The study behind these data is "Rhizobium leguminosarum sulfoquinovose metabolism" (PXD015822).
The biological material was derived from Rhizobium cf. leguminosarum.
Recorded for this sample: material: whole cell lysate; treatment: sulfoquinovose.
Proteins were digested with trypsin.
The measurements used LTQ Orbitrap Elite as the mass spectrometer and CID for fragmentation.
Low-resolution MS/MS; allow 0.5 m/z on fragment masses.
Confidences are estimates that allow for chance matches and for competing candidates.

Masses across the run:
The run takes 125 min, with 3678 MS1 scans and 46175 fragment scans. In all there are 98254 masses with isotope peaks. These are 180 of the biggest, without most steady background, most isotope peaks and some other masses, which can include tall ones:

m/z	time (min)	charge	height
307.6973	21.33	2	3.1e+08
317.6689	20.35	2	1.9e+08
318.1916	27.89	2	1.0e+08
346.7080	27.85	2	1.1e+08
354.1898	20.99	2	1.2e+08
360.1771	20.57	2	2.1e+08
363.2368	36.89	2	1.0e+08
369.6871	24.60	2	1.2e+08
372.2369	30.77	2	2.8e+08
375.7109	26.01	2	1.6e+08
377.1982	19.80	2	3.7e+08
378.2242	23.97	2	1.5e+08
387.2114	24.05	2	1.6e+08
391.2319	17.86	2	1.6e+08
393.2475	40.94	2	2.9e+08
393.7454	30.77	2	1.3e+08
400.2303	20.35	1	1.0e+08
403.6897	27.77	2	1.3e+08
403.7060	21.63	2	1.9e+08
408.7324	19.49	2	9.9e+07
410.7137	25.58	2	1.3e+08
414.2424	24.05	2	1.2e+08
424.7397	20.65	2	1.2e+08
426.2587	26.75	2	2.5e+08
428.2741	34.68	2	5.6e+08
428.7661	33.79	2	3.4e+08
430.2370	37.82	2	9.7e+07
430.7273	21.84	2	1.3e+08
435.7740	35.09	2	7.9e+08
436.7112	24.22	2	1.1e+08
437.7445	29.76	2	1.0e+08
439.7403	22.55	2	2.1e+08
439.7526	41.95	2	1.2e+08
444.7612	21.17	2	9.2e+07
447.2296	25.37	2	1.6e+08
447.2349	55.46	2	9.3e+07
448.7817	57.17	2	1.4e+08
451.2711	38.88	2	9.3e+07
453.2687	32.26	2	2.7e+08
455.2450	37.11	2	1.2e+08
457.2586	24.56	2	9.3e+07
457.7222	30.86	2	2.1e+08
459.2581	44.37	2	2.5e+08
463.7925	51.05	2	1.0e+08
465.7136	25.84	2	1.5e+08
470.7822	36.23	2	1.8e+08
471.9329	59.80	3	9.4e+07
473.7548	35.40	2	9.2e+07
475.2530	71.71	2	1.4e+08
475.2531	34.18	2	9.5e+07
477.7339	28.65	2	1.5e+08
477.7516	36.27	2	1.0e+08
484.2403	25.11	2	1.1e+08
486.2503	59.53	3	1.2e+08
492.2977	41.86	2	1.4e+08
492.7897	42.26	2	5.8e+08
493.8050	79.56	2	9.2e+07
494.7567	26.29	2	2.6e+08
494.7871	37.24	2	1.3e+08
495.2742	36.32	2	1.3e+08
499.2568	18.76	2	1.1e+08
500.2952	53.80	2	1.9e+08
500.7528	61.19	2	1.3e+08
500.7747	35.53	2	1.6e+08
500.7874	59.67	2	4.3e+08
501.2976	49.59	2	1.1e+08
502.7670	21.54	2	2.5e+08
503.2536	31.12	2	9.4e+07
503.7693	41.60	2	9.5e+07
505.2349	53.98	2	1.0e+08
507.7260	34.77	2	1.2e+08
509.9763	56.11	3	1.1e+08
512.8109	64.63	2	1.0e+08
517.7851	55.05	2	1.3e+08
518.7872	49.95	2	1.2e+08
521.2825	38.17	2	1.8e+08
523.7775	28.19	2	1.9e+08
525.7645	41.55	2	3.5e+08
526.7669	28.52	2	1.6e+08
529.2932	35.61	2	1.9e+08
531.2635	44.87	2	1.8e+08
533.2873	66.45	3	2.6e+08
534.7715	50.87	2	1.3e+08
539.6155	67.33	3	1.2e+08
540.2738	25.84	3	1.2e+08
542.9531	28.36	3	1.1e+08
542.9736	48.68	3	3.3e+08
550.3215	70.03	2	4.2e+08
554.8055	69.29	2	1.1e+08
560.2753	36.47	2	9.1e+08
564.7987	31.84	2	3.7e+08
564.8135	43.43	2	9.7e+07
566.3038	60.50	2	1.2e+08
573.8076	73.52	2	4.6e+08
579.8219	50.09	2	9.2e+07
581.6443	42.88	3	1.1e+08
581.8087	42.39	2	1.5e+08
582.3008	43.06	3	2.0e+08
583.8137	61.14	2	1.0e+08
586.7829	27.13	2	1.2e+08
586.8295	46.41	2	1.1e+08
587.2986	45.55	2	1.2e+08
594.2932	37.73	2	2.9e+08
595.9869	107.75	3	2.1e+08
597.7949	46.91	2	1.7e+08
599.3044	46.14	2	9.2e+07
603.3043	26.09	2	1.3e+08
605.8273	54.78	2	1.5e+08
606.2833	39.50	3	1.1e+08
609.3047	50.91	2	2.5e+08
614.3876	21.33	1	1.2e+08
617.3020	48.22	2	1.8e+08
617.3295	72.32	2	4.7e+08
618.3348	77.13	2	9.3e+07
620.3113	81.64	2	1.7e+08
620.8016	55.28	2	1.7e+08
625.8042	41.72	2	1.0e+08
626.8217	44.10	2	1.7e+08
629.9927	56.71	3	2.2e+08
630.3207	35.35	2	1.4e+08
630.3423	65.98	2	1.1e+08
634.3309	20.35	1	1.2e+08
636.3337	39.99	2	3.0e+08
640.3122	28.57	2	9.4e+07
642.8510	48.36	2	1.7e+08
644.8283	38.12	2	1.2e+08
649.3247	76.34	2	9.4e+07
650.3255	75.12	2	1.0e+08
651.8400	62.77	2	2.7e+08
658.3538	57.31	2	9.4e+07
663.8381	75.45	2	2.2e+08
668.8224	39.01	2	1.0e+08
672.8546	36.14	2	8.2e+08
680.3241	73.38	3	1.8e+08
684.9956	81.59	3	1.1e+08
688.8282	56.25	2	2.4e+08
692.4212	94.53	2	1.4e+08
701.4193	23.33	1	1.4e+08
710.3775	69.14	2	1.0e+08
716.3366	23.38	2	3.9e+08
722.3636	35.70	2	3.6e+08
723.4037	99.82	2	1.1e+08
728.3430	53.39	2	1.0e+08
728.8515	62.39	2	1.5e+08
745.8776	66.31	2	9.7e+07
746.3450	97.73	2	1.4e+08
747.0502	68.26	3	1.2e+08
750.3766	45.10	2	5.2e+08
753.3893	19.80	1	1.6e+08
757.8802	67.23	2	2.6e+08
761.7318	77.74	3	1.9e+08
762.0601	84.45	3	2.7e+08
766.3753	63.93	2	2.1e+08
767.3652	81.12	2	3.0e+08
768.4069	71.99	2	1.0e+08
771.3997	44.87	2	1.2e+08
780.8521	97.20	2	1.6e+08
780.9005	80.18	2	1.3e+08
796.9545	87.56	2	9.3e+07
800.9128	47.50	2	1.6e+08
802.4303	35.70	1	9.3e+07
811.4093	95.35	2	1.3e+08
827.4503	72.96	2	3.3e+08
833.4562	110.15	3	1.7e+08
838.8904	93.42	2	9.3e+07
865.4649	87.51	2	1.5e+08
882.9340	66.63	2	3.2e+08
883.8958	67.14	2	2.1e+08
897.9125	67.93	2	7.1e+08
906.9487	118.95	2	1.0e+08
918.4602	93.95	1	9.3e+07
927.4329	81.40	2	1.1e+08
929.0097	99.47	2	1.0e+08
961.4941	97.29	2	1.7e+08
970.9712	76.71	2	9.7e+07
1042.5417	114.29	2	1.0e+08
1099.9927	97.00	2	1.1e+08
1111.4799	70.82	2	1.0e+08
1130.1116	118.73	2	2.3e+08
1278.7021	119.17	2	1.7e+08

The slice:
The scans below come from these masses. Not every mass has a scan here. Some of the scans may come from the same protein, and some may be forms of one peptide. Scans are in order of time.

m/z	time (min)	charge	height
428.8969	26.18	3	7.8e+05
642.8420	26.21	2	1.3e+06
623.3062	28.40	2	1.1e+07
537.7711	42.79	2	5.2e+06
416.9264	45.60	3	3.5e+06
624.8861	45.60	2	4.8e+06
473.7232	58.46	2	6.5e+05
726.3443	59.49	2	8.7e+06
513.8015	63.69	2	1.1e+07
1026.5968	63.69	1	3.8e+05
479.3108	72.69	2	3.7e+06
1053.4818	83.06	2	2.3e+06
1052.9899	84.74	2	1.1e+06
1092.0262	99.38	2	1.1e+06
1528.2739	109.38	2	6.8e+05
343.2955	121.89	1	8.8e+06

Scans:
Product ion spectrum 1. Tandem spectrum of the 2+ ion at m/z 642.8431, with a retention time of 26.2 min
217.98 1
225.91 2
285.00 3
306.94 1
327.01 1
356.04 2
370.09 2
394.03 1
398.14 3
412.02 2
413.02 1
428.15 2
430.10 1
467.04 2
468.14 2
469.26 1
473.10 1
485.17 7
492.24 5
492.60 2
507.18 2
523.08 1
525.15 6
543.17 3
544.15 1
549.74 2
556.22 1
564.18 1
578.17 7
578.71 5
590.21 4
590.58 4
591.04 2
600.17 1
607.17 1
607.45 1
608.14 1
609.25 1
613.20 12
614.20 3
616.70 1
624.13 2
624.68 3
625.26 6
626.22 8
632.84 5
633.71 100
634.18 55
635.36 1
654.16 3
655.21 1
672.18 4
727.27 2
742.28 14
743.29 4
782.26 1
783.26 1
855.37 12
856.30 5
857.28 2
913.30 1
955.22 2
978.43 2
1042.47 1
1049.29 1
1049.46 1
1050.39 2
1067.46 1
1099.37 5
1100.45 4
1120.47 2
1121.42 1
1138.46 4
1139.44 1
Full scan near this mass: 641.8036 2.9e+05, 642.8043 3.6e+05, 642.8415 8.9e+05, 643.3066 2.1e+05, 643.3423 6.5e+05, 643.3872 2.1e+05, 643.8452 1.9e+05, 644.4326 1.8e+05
Plausible peptides:
1. EGDKLEGAGPLAK (99%)
Source protein: Aspartate--tRNA(Asp/Asn) ligase (aspS, A0A7Y2R2F3, Rhizobium laguerreae)
Fragment matches: 428.15 = y4, 485.17 = y5, 613.20 = y7, 742.28 = y8, 855.37 = y9, 492.24 = y10 2+, 549.74 = y11 2+, 578.17 = y12 2+, 543.17 = b5, 672.18 = b6, 285.00 = b3-NH3, 525.15 = b5-H2O, 654.16 = b6-H2O, 1120.47 = b12-H2O, 633.71 = parent-H2O 2+, 544.15 = b5 isotope, 614.20 = y7 isotope, 743.29 = y8 isotope, 856.30 = y9 isotope

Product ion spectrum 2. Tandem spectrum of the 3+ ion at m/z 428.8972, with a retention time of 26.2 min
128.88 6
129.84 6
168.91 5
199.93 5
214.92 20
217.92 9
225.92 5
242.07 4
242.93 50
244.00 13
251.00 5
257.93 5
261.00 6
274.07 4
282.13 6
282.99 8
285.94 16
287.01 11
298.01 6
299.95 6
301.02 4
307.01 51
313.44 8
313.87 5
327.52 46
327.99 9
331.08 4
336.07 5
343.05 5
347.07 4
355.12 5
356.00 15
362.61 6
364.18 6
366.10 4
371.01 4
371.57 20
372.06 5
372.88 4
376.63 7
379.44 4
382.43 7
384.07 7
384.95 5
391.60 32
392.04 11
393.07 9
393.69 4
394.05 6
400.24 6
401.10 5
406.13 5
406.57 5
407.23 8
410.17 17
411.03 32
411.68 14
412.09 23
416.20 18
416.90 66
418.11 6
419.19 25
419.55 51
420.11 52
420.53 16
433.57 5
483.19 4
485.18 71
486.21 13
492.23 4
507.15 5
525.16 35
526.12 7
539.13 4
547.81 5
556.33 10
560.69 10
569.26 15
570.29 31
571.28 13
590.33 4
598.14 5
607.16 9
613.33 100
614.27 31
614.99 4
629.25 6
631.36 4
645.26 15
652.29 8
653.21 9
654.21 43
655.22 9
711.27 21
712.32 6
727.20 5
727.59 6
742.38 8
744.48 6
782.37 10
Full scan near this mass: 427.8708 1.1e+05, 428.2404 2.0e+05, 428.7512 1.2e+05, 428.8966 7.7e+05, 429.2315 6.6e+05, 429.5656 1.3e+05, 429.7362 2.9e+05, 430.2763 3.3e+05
The same neutral mass as scan 1, in a different charge state and at about the same time. The peaks in common include that scan's y5, y7 and y8.
Plausible peptides:
1. EGDKLEGAGPLAK (99%)
Source protein: Aspartate--tRNA(Asp/Asn) ligase (aspS, A0A7Y2R2F3, Rhizobium laguerreae)
Fragment matches: 217.92 = y2, 214.92 = y4 2+, 485.18 = y5, 556.33 = y6, 613.33 = y7, 307.01 = y7 2+, 742.38 = y8, 371.57 = y8 2+, 570.29 = b12 2+, 782.37 = b8-H2O, 486.21 = y5 isotope, 614.27 = y7 isotope

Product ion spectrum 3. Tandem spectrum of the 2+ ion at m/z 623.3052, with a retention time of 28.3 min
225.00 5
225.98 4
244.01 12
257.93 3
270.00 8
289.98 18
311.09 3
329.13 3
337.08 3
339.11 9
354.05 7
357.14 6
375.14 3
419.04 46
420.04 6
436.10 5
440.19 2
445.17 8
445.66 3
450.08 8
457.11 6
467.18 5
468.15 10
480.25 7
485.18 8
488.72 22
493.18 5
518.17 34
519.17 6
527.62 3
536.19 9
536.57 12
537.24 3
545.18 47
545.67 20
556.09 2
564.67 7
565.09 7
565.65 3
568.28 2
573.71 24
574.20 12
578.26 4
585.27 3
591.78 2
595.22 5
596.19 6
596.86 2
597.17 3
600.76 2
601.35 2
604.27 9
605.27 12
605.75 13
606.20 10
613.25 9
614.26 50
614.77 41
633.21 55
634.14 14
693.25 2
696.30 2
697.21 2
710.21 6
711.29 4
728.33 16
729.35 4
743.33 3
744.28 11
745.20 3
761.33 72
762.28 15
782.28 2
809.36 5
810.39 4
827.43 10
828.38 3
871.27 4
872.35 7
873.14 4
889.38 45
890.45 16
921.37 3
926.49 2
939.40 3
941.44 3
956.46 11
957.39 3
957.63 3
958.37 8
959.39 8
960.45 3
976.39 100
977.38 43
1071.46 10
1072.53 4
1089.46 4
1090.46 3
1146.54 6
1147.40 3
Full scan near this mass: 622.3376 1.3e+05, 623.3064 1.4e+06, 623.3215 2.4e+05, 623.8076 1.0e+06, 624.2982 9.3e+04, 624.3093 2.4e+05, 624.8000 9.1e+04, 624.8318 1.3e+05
Plausible peptides:
1. VGLSQQDVEDR (99%)
Source protein: Aspartate--tRNA(Asp/Asn) ligase (aspS, A0A7Y2R2F3, Rhizobium laguerreae)
Fragment matches: 289.98 = y2, 419.04 = y3, 518.17 = y4, 633.21 = y5, 761.33 = y6, 889.38 = y7, 445.17 = y7 2+, 976.39 = y8, 488.72 = y8 2+, 1089.46 = y9, 545.18 = y9 2+, 1146.54 = y10, 573.71 = y10 2+, 357.14 = b4, 485.18 = b5, 613.25 = b6, 728.33 = b7, 827.43 = b8, 956.46 = b9, 1071.46 = b10, 743.33 = y6-H2O, 744.28 = y6-NH3, 871.27 = y7-H2O, 872.35 = y7-NH3, 958.37 = y8-H2O, 959.39 = y8-NH3, 339.11 = b4-H2O, 467.18 = b5-H2O, 468.15 = b5-NH3, 595.22 = b6-H2O, 596.19 = b6-NH3, 710.21 = b7-H2O, 809.36 = b8-H2O, 939.40 = b9-NH3, 329.13 = a4, 585.27 = a6, 614.26 = parent-H2O 2+, 420.04 = y3 isotope, 519.17 = y4 isotope, 634.14 = y5 isotope, 729.35 = b7 isotope, 745.20 = y6-NH3 isotope, 762.28 = y6 isotope, 828.38 = b8 isotope, 890.45 = y7 isotope, 957.39 = b9 isotope, 960.45 = y8-NH3 isotope, 977.38 = y8 isotope, 1090.46 = y9 isotope, 1147.40 = y10 isotope

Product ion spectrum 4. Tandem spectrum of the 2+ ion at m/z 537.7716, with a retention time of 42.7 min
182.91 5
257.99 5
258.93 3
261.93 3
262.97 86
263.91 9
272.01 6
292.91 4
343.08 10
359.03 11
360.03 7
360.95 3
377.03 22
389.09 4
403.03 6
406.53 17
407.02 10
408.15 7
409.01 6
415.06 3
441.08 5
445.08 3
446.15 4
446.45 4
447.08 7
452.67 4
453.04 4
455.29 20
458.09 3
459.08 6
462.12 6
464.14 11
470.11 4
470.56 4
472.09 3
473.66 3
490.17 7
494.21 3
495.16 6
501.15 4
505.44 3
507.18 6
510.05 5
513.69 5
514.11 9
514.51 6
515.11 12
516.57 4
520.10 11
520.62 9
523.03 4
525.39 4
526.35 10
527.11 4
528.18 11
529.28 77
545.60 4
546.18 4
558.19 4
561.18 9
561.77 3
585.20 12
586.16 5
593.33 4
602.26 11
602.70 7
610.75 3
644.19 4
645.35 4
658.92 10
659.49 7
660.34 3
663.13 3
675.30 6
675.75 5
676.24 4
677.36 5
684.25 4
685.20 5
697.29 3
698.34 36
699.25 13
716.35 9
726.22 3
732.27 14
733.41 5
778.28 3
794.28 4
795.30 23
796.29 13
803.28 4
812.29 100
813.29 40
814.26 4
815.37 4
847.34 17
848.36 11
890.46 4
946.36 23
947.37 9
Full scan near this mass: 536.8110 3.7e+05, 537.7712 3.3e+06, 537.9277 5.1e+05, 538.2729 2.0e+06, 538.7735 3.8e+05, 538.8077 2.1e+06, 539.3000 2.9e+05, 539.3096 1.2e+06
Plausible peptides:
1. KVDFAHNPF (99%)
Source protein: Aspartate--tRNA(Asp/Asn) ligase (aspS, A0A7Y2R2F3, Rhizobium laguerreae)
Fragment matches: 262.97 = y2, 377.03 = y3, 514.11 = y4, 585.20 = y5, 732.27 = y6, 847.34 = y7, 946.36 = y8, 343.08 = b3, 490.17 = b4, 561.18 = b5, 698.34 = b6, 812.29 = b7, 455.29 = b8 2+, 359.03 = y3-H2O, 794.28 = b7-H2O, 795.30 = b7-NH3, 586.16 = y5 isotope, 699.25 = b6 isotope, 733.41 = y6 isotope, 796.29 = b7-NH3 isotope, 813.29 = b7 isotope, 848.36 = y7 isotope, 947.37 = y8 isotope

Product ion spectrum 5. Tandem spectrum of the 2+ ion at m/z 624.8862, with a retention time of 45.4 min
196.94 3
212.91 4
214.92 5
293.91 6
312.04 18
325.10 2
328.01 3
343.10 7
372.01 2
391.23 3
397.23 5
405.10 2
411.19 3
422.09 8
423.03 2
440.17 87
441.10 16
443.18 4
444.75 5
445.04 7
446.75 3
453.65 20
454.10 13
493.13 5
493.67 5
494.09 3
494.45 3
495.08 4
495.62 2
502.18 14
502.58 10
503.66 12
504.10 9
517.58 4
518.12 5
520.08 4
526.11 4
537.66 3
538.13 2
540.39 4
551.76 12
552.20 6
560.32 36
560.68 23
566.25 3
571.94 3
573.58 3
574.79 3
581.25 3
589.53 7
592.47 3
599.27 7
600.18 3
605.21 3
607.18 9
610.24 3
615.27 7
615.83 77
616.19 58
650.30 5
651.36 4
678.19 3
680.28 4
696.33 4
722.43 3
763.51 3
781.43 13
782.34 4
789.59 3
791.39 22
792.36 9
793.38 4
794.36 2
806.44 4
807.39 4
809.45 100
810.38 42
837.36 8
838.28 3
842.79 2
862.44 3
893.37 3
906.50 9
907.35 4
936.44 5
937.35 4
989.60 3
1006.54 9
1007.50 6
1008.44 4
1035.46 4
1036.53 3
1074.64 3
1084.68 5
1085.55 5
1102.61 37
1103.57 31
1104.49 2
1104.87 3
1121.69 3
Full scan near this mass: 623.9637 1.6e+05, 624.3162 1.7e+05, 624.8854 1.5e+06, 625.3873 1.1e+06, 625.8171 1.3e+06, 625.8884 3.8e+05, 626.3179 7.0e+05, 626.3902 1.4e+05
Plausible peptides:
1. ELSIRPIPPVK (99%)
Source protein: Aspartate--tRNA(Asp/Asn) ligase (aspS, A0A7Y2R2F3, Rhizobium laguerreae)
Fragment matches: 343.10 = y3, 440.17 = y4, 650.30 = y6, 806.44 = y7, 1006.54 = y9, 503.66 = y9 2+, 560.32 = y10 2+, 443.18 = b4, 599.27 = b5, 696.33 = b6, 809.45 = b7, 906.50 = b8, 453.65 = b8 2+, 502.18 = b9 2+, 1102.61 = b10, 989.60 = y9-NH3, 312.04 = b3-H2O, 581.25 = b5-H2O, 791.39 = b7-H2O, 1084.68 = b10-H2O, 1085.55 = b10-NH3, 781.43 = a7, 615.83 = parent-H2O 2+, 441.10 = y4 isotope, 600.18 = b5 isotope, 792.36 = b7-H2O isotope, 810.38 = b7 isotope, 907.35 = b8 isotope, 1007.50 = y9 isotope, 1103.57 = b10 isotope

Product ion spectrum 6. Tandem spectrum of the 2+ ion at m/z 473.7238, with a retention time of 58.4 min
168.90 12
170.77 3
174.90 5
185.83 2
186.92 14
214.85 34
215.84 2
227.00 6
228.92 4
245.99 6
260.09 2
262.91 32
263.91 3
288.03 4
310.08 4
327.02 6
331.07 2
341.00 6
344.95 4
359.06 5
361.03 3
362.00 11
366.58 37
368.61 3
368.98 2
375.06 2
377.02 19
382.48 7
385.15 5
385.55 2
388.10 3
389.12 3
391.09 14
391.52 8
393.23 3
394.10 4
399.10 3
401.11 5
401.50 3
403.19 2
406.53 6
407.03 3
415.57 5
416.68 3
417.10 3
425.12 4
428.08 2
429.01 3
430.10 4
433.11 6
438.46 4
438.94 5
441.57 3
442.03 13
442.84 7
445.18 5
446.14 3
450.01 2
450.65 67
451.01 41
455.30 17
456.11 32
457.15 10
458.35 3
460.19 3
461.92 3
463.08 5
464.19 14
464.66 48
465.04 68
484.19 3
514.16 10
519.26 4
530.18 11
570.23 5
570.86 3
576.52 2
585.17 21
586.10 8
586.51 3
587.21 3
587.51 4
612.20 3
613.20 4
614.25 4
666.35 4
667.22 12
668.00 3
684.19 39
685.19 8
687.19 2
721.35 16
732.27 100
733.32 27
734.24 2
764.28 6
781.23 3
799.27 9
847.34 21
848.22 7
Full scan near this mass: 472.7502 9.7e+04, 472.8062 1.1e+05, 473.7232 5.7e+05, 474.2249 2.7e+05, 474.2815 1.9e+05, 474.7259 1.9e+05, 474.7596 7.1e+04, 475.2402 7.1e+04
Compared with scan 4, this peptide measures about 128.10 Da lighter. Recurring here: that scan's y2, y3, y4, y5, y6 and y7. Moved by the same mass: scan 4's b3 to 214.85 (b2 here), b4 to 362.00 (b3 here), b5 to 433.11 (b4 here), b6 to 570.23 (b5 here), b7 to 684.19 (b6 here).
Plausible peptides:
1. VDFAHNPF (99%)
Source protein: Aspartate--tRNA(Asp/Asn) ligase (aspS, A0A7Y2R2F3, Rhizobium laguerreae)
Fragment matches: 262.91 = y2, 377.02 = y3, 514.16 = y4, 585.17 = y5, 732.27 = y6, 366.58 = y6 2+, 847.34 = y7, 214.85 = b2, 362.00 = b3, 433.11 = b4, 570.23 = b5, 684.19 = b6, 781.23 = b7, 391.09 = b7 2+, 359.06 = y3-H2O, 667.22 = b6-NH3, 186.92 = a2, 464.66 = parent-H2O 2+, 586.10 = y5 isotope, 685.19 = b6 isotope, 733.32 = y6 isotope, 848.22 = y7 isotope

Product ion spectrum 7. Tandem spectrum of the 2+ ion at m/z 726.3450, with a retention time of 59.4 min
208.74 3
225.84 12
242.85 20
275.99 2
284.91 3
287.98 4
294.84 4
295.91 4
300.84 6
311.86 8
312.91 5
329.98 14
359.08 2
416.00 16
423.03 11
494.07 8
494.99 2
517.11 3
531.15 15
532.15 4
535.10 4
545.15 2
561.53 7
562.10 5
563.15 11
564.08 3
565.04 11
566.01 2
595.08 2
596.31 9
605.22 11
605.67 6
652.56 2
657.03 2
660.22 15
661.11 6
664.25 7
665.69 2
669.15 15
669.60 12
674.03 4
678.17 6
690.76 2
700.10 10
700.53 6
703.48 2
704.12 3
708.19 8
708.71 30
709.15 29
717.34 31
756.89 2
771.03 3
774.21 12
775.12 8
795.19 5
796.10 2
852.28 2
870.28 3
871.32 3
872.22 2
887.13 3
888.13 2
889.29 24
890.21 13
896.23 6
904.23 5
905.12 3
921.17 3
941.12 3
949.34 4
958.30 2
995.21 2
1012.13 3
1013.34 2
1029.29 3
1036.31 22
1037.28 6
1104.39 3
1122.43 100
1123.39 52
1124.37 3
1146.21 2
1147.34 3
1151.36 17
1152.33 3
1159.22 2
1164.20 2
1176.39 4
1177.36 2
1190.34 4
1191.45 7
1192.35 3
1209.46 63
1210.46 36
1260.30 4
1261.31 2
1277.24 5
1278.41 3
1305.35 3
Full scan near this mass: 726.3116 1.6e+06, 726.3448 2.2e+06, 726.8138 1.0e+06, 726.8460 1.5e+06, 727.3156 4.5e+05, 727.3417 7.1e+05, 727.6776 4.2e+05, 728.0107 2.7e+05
Plausible peptides:
1. NQSPETMVAAFEK (99%)
Source protein: Aspartate--tRNA(Asp/Asn) ligase (aspS, A0A7Y2R2F3, Rhizobium laguerreae)
Fragment matches: 275.99 = y2, 423.03 = y3, 494.07 = y4, 565.04 = y5, 664.25 = y6, 795.19 = y7, 896.23 = y8, 1122.43 = y10, 1209.46 = y11, 605.22 = y11 2+, 669.15 = y12 2+, 242.85 = b2, 329.98 = b3, 958.30 = b9, 1029.29 = b10, 1176.39 = b11, 1305.35 = b12, 1104.39 = y10-H2O, 1191.45 = y11-H2O, 596.31 = y11-H2O 2+, 660.22 = y12-H2O 2+, 225.84 = b2-NH3, 311.86 = b3-H2O, 870.28 = b8-NH3, 717.34 = parent-H2O 2+, 494.99 = y4 isotope, 566.01 = y5 isotope, 796.10 = y7 isotope, 1123.39 = y10 isotope, 1177.36 = b11 isotope, 1210.46 = y11 isotope

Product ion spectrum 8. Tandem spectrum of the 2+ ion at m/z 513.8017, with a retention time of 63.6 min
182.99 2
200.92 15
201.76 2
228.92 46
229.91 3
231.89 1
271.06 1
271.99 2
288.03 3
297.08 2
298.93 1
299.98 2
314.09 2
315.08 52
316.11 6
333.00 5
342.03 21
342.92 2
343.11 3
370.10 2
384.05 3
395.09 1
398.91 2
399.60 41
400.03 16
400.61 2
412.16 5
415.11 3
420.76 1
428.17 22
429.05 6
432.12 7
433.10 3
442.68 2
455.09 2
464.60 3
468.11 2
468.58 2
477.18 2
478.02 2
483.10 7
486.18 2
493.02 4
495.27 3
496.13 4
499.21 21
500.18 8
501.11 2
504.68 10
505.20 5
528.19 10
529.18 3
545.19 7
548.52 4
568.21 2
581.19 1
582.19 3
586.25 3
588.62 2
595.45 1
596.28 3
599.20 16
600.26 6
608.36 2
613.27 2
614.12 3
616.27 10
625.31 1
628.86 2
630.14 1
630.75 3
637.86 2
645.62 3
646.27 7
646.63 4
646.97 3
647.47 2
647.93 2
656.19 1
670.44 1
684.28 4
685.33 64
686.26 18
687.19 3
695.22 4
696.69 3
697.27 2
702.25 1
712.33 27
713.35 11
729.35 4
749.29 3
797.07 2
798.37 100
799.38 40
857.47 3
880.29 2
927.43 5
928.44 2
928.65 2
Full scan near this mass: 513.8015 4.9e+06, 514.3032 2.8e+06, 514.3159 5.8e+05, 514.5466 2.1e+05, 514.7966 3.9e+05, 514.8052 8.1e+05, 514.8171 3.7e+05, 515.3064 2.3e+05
Plausible peptides:
1. VEIWAIPAK (99%)
Source protein: Aspartate--tRNA(Asp/Asn) ligase (aspS, A0A7Y2R2F3, Rhizobium laguerreae)
Fragment matches: 315.08 = y3, 428.17 = y4, 499.21 = y5, 685.33 = y6, 798.37 = y7, 399.60 = y7 2+, 927.43 = y8, 228.92 = b2, 342.03 = b3, 528.19 = b4, 599.20 = b5, 712.33 = b6, 880.29 = b8, 684.28 = a6, 200.92 = a2 or y2-NH3, 504.68 = parent-H2O 2+, 429.05 = y4 isotope, 500.18 = y5 isotope, 529.18 = b4 isotope, 600.26 = b5 isotope, 686.26 = y6 isotope, 713.35 = b6 isotope, 799.38 = y7 isotope, 928.44 = y8 isotope

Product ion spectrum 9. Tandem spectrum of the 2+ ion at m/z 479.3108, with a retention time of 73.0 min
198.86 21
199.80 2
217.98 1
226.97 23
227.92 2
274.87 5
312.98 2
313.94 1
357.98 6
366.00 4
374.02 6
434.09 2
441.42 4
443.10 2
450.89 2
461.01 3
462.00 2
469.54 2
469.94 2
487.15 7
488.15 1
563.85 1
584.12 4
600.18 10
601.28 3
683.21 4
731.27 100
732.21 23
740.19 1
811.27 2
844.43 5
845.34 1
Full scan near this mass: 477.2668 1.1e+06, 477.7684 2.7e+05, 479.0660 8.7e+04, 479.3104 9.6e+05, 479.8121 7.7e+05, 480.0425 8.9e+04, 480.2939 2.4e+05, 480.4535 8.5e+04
Plausible peptides:
1. IIMLLVGAK (99%)
Source protein: Aspartate--tRNA(Asp/Asn) ligase (aspS, A0A7Y2R2F3, Rhizobium laguerreae)
Fragment matches: 217.98 = y2, 274.87 = y3, 374.02 = y4, 487.15 = y5, 600.18 = y6, 731.27 = y7, 366.00 = y7 2+, 844.43 = y8, 226.97 = b2, 357.98 = b3, 584.12 = b5, 683.21 = b6, 811.27 = b8, 198.86 = a2, 488.15 = y5 isotope, 601.28 = y6 isotope, 732.21 = y7 isotope, 845.34 = y8 isotope

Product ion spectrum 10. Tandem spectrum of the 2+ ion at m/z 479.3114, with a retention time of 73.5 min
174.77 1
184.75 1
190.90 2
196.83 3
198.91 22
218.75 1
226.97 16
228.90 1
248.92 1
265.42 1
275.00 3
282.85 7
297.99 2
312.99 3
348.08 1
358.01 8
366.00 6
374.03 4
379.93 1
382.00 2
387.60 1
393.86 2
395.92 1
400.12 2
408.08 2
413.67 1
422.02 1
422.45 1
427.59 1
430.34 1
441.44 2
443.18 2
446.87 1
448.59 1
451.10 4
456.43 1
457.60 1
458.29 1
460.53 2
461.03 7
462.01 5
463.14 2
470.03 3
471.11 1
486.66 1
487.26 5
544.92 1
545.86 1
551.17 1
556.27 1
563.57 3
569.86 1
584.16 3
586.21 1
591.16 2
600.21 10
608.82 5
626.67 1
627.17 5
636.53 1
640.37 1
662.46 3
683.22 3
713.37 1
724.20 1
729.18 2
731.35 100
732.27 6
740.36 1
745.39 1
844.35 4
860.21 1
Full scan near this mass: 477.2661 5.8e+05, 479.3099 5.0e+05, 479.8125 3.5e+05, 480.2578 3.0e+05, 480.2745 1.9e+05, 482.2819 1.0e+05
The same precursor as scan 9. The peaks in common include scan 9's b6, y3, y4, y5, y6, y7, y7 2+ and y8.
Plausible peptides:
1. IIMLLVGAK (99%)
Source protein: Aspartate--tRNA(Asp/Asn) ligase (aspS, A0A7Y2R2F3, Rhizobium laguerreae)
Fragment matches: 275.00 = y3, 374.03 = y4, 487.26 = y5, 600.21 = y6, 731.35 = y7, 366.00 = y7 2+, 844.35 = y8, 226.97 = b2, 358.01 = b3, 584.16 = b5, 683.22 = b6, 198.91 = a2, 732.27 = y7 isotope

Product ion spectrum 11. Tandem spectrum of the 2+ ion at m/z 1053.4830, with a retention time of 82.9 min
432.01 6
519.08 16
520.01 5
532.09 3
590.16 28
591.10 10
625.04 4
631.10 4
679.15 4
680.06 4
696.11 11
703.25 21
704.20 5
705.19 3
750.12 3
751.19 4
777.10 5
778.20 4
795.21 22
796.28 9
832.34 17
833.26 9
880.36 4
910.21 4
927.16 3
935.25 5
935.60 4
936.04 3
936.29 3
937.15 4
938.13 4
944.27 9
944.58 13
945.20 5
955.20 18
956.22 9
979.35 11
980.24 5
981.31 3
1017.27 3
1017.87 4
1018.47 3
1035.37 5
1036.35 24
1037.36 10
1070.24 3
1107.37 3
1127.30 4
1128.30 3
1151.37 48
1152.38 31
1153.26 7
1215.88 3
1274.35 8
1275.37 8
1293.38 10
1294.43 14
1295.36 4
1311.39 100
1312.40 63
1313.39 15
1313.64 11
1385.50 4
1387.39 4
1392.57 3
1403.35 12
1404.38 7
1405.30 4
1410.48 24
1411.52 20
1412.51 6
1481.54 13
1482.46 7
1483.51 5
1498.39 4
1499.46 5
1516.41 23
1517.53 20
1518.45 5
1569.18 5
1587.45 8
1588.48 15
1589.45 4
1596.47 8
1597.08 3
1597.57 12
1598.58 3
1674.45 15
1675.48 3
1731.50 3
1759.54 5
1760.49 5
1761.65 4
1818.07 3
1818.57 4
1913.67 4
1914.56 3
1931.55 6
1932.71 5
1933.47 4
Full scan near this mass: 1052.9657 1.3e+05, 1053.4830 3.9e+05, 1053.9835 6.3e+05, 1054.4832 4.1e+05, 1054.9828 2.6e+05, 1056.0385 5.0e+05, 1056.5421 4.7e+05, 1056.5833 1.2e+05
Plausible peptides:
1. AFQYDAVC(cam)N(deam)GFEIASGSIR (99%)
Source protein: Aspartate--tRNA(Asp/Asn) ligase (aspS, A0A7Y2R2F3, Rhizobium laguerreae)
Fragment matches: 432.01 = y4, 519.08 = y5, 590.16 = y6, 703.25 = y7, 832.34 = y8, 979.35 = y9, 1036.35 = y10, 1151.37 = y11, 1311.39 = y12, 1410.48 = y13, 1481.54 = y14, 1596.47 = y15, 1759.54 = y16, 880.36 = y16 2+, 944.58 = y17 2+, 1017.87 = y18 2+, 625.04 = b5, 696.11 = b6, 795.21 = b7, 955.20 = b8, 1070.24 = b9, 1127.30 = b10, 1274.35 = b11, 1403.35 = b12, 1516.41 = b13, 1587.45 = b14, 1674.45 = b15, 1731.50 = b16, 1818.57 = b17, 1931.55 = b18, 1293.38 = y12-H2O, 1294.43 = y12-NH3, 1392.57 = y13-H2O, 679.15 = b6-NH3, 777.10 = b7-H2O, 937.15 = b8-H2O, 938.13 = b8-NH3, 1385.50 = b12-H2O, 1498.39 = b13-H2O, 1499.46 = b13-NH3, 1913.67 = b18-H2O, 927.16 = a8, 520.01 = y5 isotope, 591.10 = y6 isotope, 704.20 = y7 isotope, 796.28 = b7 isotope, 833.26 = y8 isotope, 956.22 = b8 isotope, 980.24 = y9 isotope, 1037.36 = y10 isotope, 1128.30 = b10 isotope, 1152.38 = y11 isotope, 1295.36 = y12-NH3 isotope, 1312.40 = y12 isotope, 1404.38 = b12 isotope, 1411.52 = y13 isotope, 1482.46 = y14 isotope, 1517.53 = b13 isotope, 1675.48 = b15 isotope, 1760.49 = y16 isotope, 1932.71 = b18 isotope

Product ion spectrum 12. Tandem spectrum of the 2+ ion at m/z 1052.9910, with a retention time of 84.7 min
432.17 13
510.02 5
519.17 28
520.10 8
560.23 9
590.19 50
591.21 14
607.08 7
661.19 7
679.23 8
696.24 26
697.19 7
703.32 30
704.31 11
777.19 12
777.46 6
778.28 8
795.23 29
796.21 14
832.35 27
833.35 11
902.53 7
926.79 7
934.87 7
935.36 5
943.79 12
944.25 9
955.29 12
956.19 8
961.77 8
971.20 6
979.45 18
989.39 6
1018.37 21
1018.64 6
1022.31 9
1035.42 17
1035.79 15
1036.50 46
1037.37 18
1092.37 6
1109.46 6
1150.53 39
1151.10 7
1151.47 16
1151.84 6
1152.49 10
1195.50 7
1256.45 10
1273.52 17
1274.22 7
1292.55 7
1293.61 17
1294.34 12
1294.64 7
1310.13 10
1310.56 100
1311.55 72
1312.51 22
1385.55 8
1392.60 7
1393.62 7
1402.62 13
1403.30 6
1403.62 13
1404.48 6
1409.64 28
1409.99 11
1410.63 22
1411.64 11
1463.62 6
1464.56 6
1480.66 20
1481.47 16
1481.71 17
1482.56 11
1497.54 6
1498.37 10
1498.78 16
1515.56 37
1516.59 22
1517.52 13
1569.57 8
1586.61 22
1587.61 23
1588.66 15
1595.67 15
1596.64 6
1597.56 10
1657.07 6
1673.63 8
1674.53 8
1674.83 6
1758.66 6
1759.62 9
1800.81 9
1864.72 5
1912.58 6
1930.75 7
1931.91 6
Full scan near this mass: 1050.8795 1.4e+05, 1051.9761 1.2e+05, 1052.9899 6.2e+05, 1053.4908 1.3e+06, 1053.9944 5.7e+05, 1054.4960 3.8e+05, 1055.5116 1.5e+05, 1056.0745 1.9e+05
Relative to scan 11, the neutral mass is about 0.98 Da lighter. Shared peaks include scan 11's b8, y4, y5, y6, y7, y8, y9 and y10.
Plausible peptides:
1. AFQYDAVC(cam)NGFEIASGSIR (99%)
Source protein: Aspartate--tRNA(Asp/Asn) ligase (aspS, A0A7Y2R2F3, Rhizobium laguerreae)
Fragment matches: 432.17 = y4, 519.17 = y5, 590.19 = y6, 703.32 = y7, 832.35 = y8, 979.45 = y9, 1036.50 = y10, 1150.53 = y11, 1310.56 = y12, 1409.64 = y13, 1480.66 = y14, 1595.67 = y15, 1758.66 = y16, 943.79 = y17 2+, 696.24 = b6, 795.23 = b7, 955.29 = b8, 1273.52 = b11, 1402.62 = b12, 1515.56 = b13, 1586.61 = b14, 1673.63 = b15, 1930.75 = b18, 1292.55 = y12-H2O, 1392.60 = y13-NH3, 1463.62 = y14-NH3, 934.87 = y17-H2O 2+, 607.08 = b5-H2O, 679.23 = b6-NH3, 1109.46 = b10-NH3, 1256.45 = b11-NH3, 1385.55 = b12-NH3, 1497.54 = b13-H2O, 1569.57 = b14-NH3, 520.10 = y5 isotope, 591.21 = y6 isotope, 697.19 = b6 isotope, 704.31 = y7 isotope, 796.21 = b7 isotope, 833.35 = y8 isotope, 956.19 = b8 isotope, 1037.37 = y10 isotope, 1311.55 = y12 isotope, 1393.62 = y13-NH3 isotope, 1464.56 = y14-NH3 isotope, 1481.47 = y14 isotope, 1516.59 = b13 isotope, 1587.61 = b14 isotope, 1596.64 = y15 isotope, 1674.53 = b15 isotope, 1931.91 = b18 isotope

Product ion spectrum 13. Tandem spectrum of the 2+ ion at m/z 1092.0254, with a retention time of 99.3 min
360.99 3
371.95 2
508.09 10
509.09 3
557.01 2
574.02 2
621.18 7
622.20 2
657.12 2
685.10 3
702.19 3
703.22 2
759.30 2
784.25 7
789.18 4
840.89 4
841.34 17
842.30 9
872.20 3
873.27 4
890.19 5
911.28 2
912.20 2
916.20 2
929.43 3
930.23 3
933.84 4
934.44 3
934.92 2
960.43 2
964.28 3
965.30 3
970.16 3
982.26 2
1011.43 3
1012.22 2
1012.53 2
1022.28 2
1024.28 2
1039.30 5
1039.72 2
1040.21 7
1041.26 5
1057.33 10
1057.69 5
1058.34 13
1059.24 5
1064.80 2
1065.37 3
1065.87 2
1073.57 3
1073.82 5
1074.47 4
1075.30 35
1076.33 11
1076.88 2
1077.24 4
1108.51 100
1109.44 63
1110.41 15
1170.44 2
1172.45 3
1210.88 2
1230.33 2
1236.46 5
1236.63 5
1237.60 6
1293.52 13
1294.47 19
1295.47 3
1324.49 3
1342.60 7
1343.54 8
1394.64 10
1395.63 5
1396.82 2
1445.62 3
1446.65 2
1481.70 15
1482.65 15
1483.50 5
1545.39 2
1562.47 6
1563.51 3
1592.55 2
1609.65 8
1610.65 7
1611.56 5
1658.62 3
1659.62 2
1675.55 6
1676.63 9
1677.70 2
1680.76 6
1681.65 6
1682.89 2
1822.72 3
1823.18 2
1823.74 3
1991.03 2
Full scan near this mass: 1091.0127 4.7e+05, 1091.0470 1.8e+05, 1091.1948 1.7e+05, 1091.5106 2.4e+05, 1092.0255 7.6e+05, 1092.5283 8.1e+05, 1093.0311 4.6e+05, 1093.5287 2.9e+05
Plausible peptides:
1. MNAWAQSTGQPGLGYIFWR (99%)
Source protein: Aspartate--tRNA(Asp/Asn) ligase (aspS, A0A7Y2R2F3, Rhizobium laguerreae)
Fragment matches: 360.99 = y2, 508.09 = y3, 621.18 = y4, 784.25 = y5, 841.34 = y6, 1011.43 = y8, 1108.51 = y9, 1236.46 = y10, 1293.52 = y11, 1394.64 = y12, 1481.70 = y13, 1609.65 = y14, 1680.76 = y15, 840.89 = y15 2+, 933.84 = y16 2+, 574.02 = b5, 702.19 = b6, 789.18 = b7, 890.19 = b8, 1075.30 = b10, 1172.45 = b11, 1342.60 = b13, 1562.47 = b15, 1675.55 = b16, 1822.72 = b17, 1592.55 = y14-NH3, 557.01 = b5-NH3, 685.10 = b6-NH3, 872.20 = b8-H2O, 873.27 = b8-NH3, 1057.33 = b10-H2O, 1058.34 = b10-NH3, 1324.49 = b13-H2O, 1658.62 = b16-NH3, 509.09 = y3 isotope, 622.20 = y4 isotope, 842.30 = y6 isotope, 1059.24 = b10-NH3 isotope, 1076.33 = b10 isotope, 1109.44 = y9 isotope, 1343.54 = b13 isotope, 1395.63 = y12 isotope, 1482.65 = y13 isotope, 1563.51 = b15 isotope, 1610.65 = y14 isotope, 1659.62 = b16-NH3 isotope, 1681.65 = y15 isotope

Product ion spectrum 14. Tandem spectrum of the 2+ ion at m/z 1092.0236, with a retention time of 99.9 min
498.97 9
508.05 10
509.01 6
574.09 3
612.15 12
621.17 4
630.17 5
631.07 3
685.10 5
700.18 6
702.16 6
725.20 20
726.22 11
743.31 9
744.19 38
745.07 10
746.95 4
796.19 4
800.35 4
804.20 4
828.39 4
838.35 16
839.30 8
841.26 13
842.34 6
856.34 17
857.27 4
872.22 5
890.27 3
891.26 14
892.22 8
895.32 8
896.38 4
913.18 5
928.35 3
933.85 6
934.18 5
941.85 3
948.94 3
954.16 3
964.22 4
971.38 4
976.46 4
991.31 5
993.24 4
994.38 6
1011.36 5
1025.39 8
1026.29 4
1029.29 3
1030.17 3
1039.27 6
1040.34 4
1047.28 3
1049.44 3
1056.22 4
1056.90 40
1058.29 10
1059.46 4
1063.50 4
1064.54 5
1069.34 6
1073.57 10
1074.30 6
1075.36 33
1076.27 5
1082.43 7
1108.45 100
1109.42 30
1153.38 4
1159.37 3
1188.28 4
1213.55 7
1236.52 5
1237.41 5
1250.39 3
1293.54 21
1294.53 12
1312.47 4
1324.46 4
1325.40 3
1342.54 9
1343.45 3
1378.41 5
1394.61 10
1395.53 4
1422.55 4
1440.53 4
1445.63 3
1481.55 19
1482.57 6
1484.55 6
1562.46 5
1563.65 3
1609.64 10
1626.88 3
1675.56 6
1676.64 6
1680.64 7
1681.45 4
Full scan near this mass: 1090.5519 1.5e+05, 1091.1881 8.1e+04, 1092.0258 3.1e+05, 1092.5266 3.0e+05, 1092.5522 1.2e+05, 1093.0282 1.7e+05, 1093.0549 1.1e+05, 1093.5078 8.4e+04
The same precursor as scan 13. The peaks in common include that scan's y9, y10, y11, y12, y13, y14, y15 and y16 2+.
Plausible peptides:
1. MNAWAQSTGQPGLGYIFWR (99%)
Source protein: Aspartate--tRNA(Asp/Asn) ligase (aspS, A0A7Y2R2F3, Rhizobium laguerreae)
Fragment matches: 508.05 = y3, 621.17 = y4, 841.26 = y6, 1011.36 = y8, 1108.45 = y9, 1236.52 = y10, 1293.54 = y11, 1394.61 = y12, 1481.55 = y13, 1609.64 = y14, 1680.64 = y15, 933.85 = y16 2+, 574.09 = b5, 702.16 = b6, 890.27 = b8, 1075.36 = b10, 1342.54 = b13, 994.38 = y8-NH3, 685.10 = b6-NH3, 872.22 = b8-H2O, 1058.29 = b10-NH3, 1324.46 = b13-H2O, 842.34 = y6 isotope, 1059.46 = b10-NH3 isotope, 1076.27 = b10 isotope, 1109.42 = y9 isotope, 1237.41 = y10 isotope, 1294.53 = y11 isotope, 1343.45 = b13 isotope, 1395.53 = y12 isotope, 1482.57 = y13 isotope, 1681.45 = y15 isotope

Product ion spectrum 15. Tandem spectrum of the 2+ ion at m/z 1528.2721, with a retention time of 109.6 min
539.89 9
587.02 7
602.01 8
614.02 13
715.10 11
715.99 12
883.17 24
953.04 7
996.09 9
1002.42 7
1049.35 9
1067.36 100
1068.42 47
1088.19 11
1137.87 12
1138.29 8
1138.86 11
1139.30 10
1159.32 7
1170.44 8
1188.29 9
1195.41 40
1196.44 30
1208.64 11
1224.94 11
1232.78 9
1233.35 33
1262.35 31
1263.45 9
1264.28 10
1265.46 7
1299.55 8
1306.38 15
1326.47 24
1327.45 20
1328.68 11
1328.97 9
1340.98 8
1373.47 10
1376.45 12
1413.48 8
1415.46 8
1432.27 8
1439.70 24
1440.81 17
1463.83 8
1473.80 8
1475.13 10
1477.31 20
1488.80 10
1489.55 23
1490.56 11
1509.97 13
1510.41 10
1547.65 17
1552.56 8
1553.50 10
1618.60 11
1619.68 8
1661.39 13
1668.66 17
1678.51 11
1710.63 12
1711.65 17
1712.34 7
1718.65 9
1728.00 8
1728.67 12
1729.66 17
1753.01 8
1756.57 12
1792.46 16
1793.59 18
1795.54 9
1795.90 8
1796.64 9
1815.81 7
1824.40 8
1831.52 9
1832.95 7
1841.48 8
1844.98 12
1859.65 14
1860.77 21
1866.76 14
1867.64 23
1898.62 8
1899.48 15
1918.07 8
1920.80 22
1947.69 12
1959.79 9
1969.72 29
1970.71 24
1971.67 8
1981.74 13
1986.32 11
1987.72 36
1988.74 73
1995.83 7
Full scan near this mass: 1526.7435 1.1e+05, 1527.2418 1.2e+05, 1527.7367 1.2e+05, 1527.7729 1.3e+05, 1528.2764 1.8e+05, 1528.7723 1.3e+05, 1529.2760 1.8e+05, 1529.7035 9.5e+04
Plausible peptides:
1. EISLFPMNQQAQDLLMGAPSPATPTQLR selected as M+1 (90%)
Source protein: Aspartate--tRNA(Asp/Asn) ligase (aspS, A0A7Y2R2F3, Rhizobium laguerreae)
Fragment matches: 614.02 = y5, 715.10 = y6, 883.17 = y8, 1067.36 = y10, 1138.29 = y11, 1195.41 = y12, 1326.47 = y13, 1439.70 = y14, 1552.56 = y15, 1795.90 = y17, 1866.76 = y18, 1233.35 = y23 2+, 1188.29 = b10, 1728.67 = b15, 1859.65 = b16, 1987.72 = b18, 1049.35 = y10-H2O, 1170.44 = b10-H2O, 1710.63 = b15-H2O, 1711.65 = b15-NH3, 1898.62 = b17-H2O, 1969.72 = b18-H2O, 1959.79 = a18, 1068.42 = y10 isotope, 1196.44 = y12 isotope, 1327.45 = y13 isotope, 1440.81 = y14 isotope, 1553.50 = y15 isotope

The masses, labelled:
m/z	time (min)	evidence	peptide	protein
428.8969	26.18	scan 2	EGDKLEGAGPLAK	aspS
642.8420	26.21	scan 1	EGDKLEGAGPLAK	aspS
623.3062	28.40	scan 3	VGLSQQDVEDR	aspS
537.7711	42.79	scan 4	KVDFAHNPF	aspS
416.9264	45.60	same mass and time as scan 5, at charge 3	ELSIRPIPPVK	aspS
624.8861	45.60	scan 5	ELSIRPIPPVK	aspS
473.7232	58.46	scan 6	VDFAHNPF	aspS
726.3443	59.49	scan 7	NQSPETMVAAFEK	aspS
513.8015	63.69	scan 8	VEIWAIPAK	aspS
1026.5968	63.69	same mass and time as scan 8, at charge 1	VEIWAIPAK	aspS
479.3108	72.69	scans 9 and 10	IIMLLVGAK	aspS
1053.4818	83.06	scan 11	AFQYDAVC(cam)N(deam)GFEIASGSIR	aspS
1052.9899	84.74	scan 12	AFQYDAVC(cam)NGFEIASGSIR	aspS
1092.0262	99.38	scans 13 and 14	MNAWAQSTGQPGLGYIFWR	aspS
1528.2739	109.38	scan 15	EISLFPMNQQAQDLLMGAPSPATPTQLR selected as M+1	aspS
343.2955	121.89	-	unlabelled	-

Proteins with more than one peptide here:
- Scans 1, 2, 3, 4, 5, 6, 7, 8, 9, 10, 11, 12, 13, 14 and 15: 11 peptides of Aspartate--tRNA(Asp/Asn) ligase (aspS, A0A7Y2R2F3, Rhizobium laguerreae). These scans cover residues 324-332, 343-361, 363-375, 449-457, 477-519, 544-552 and 556-594 of its 596 residues.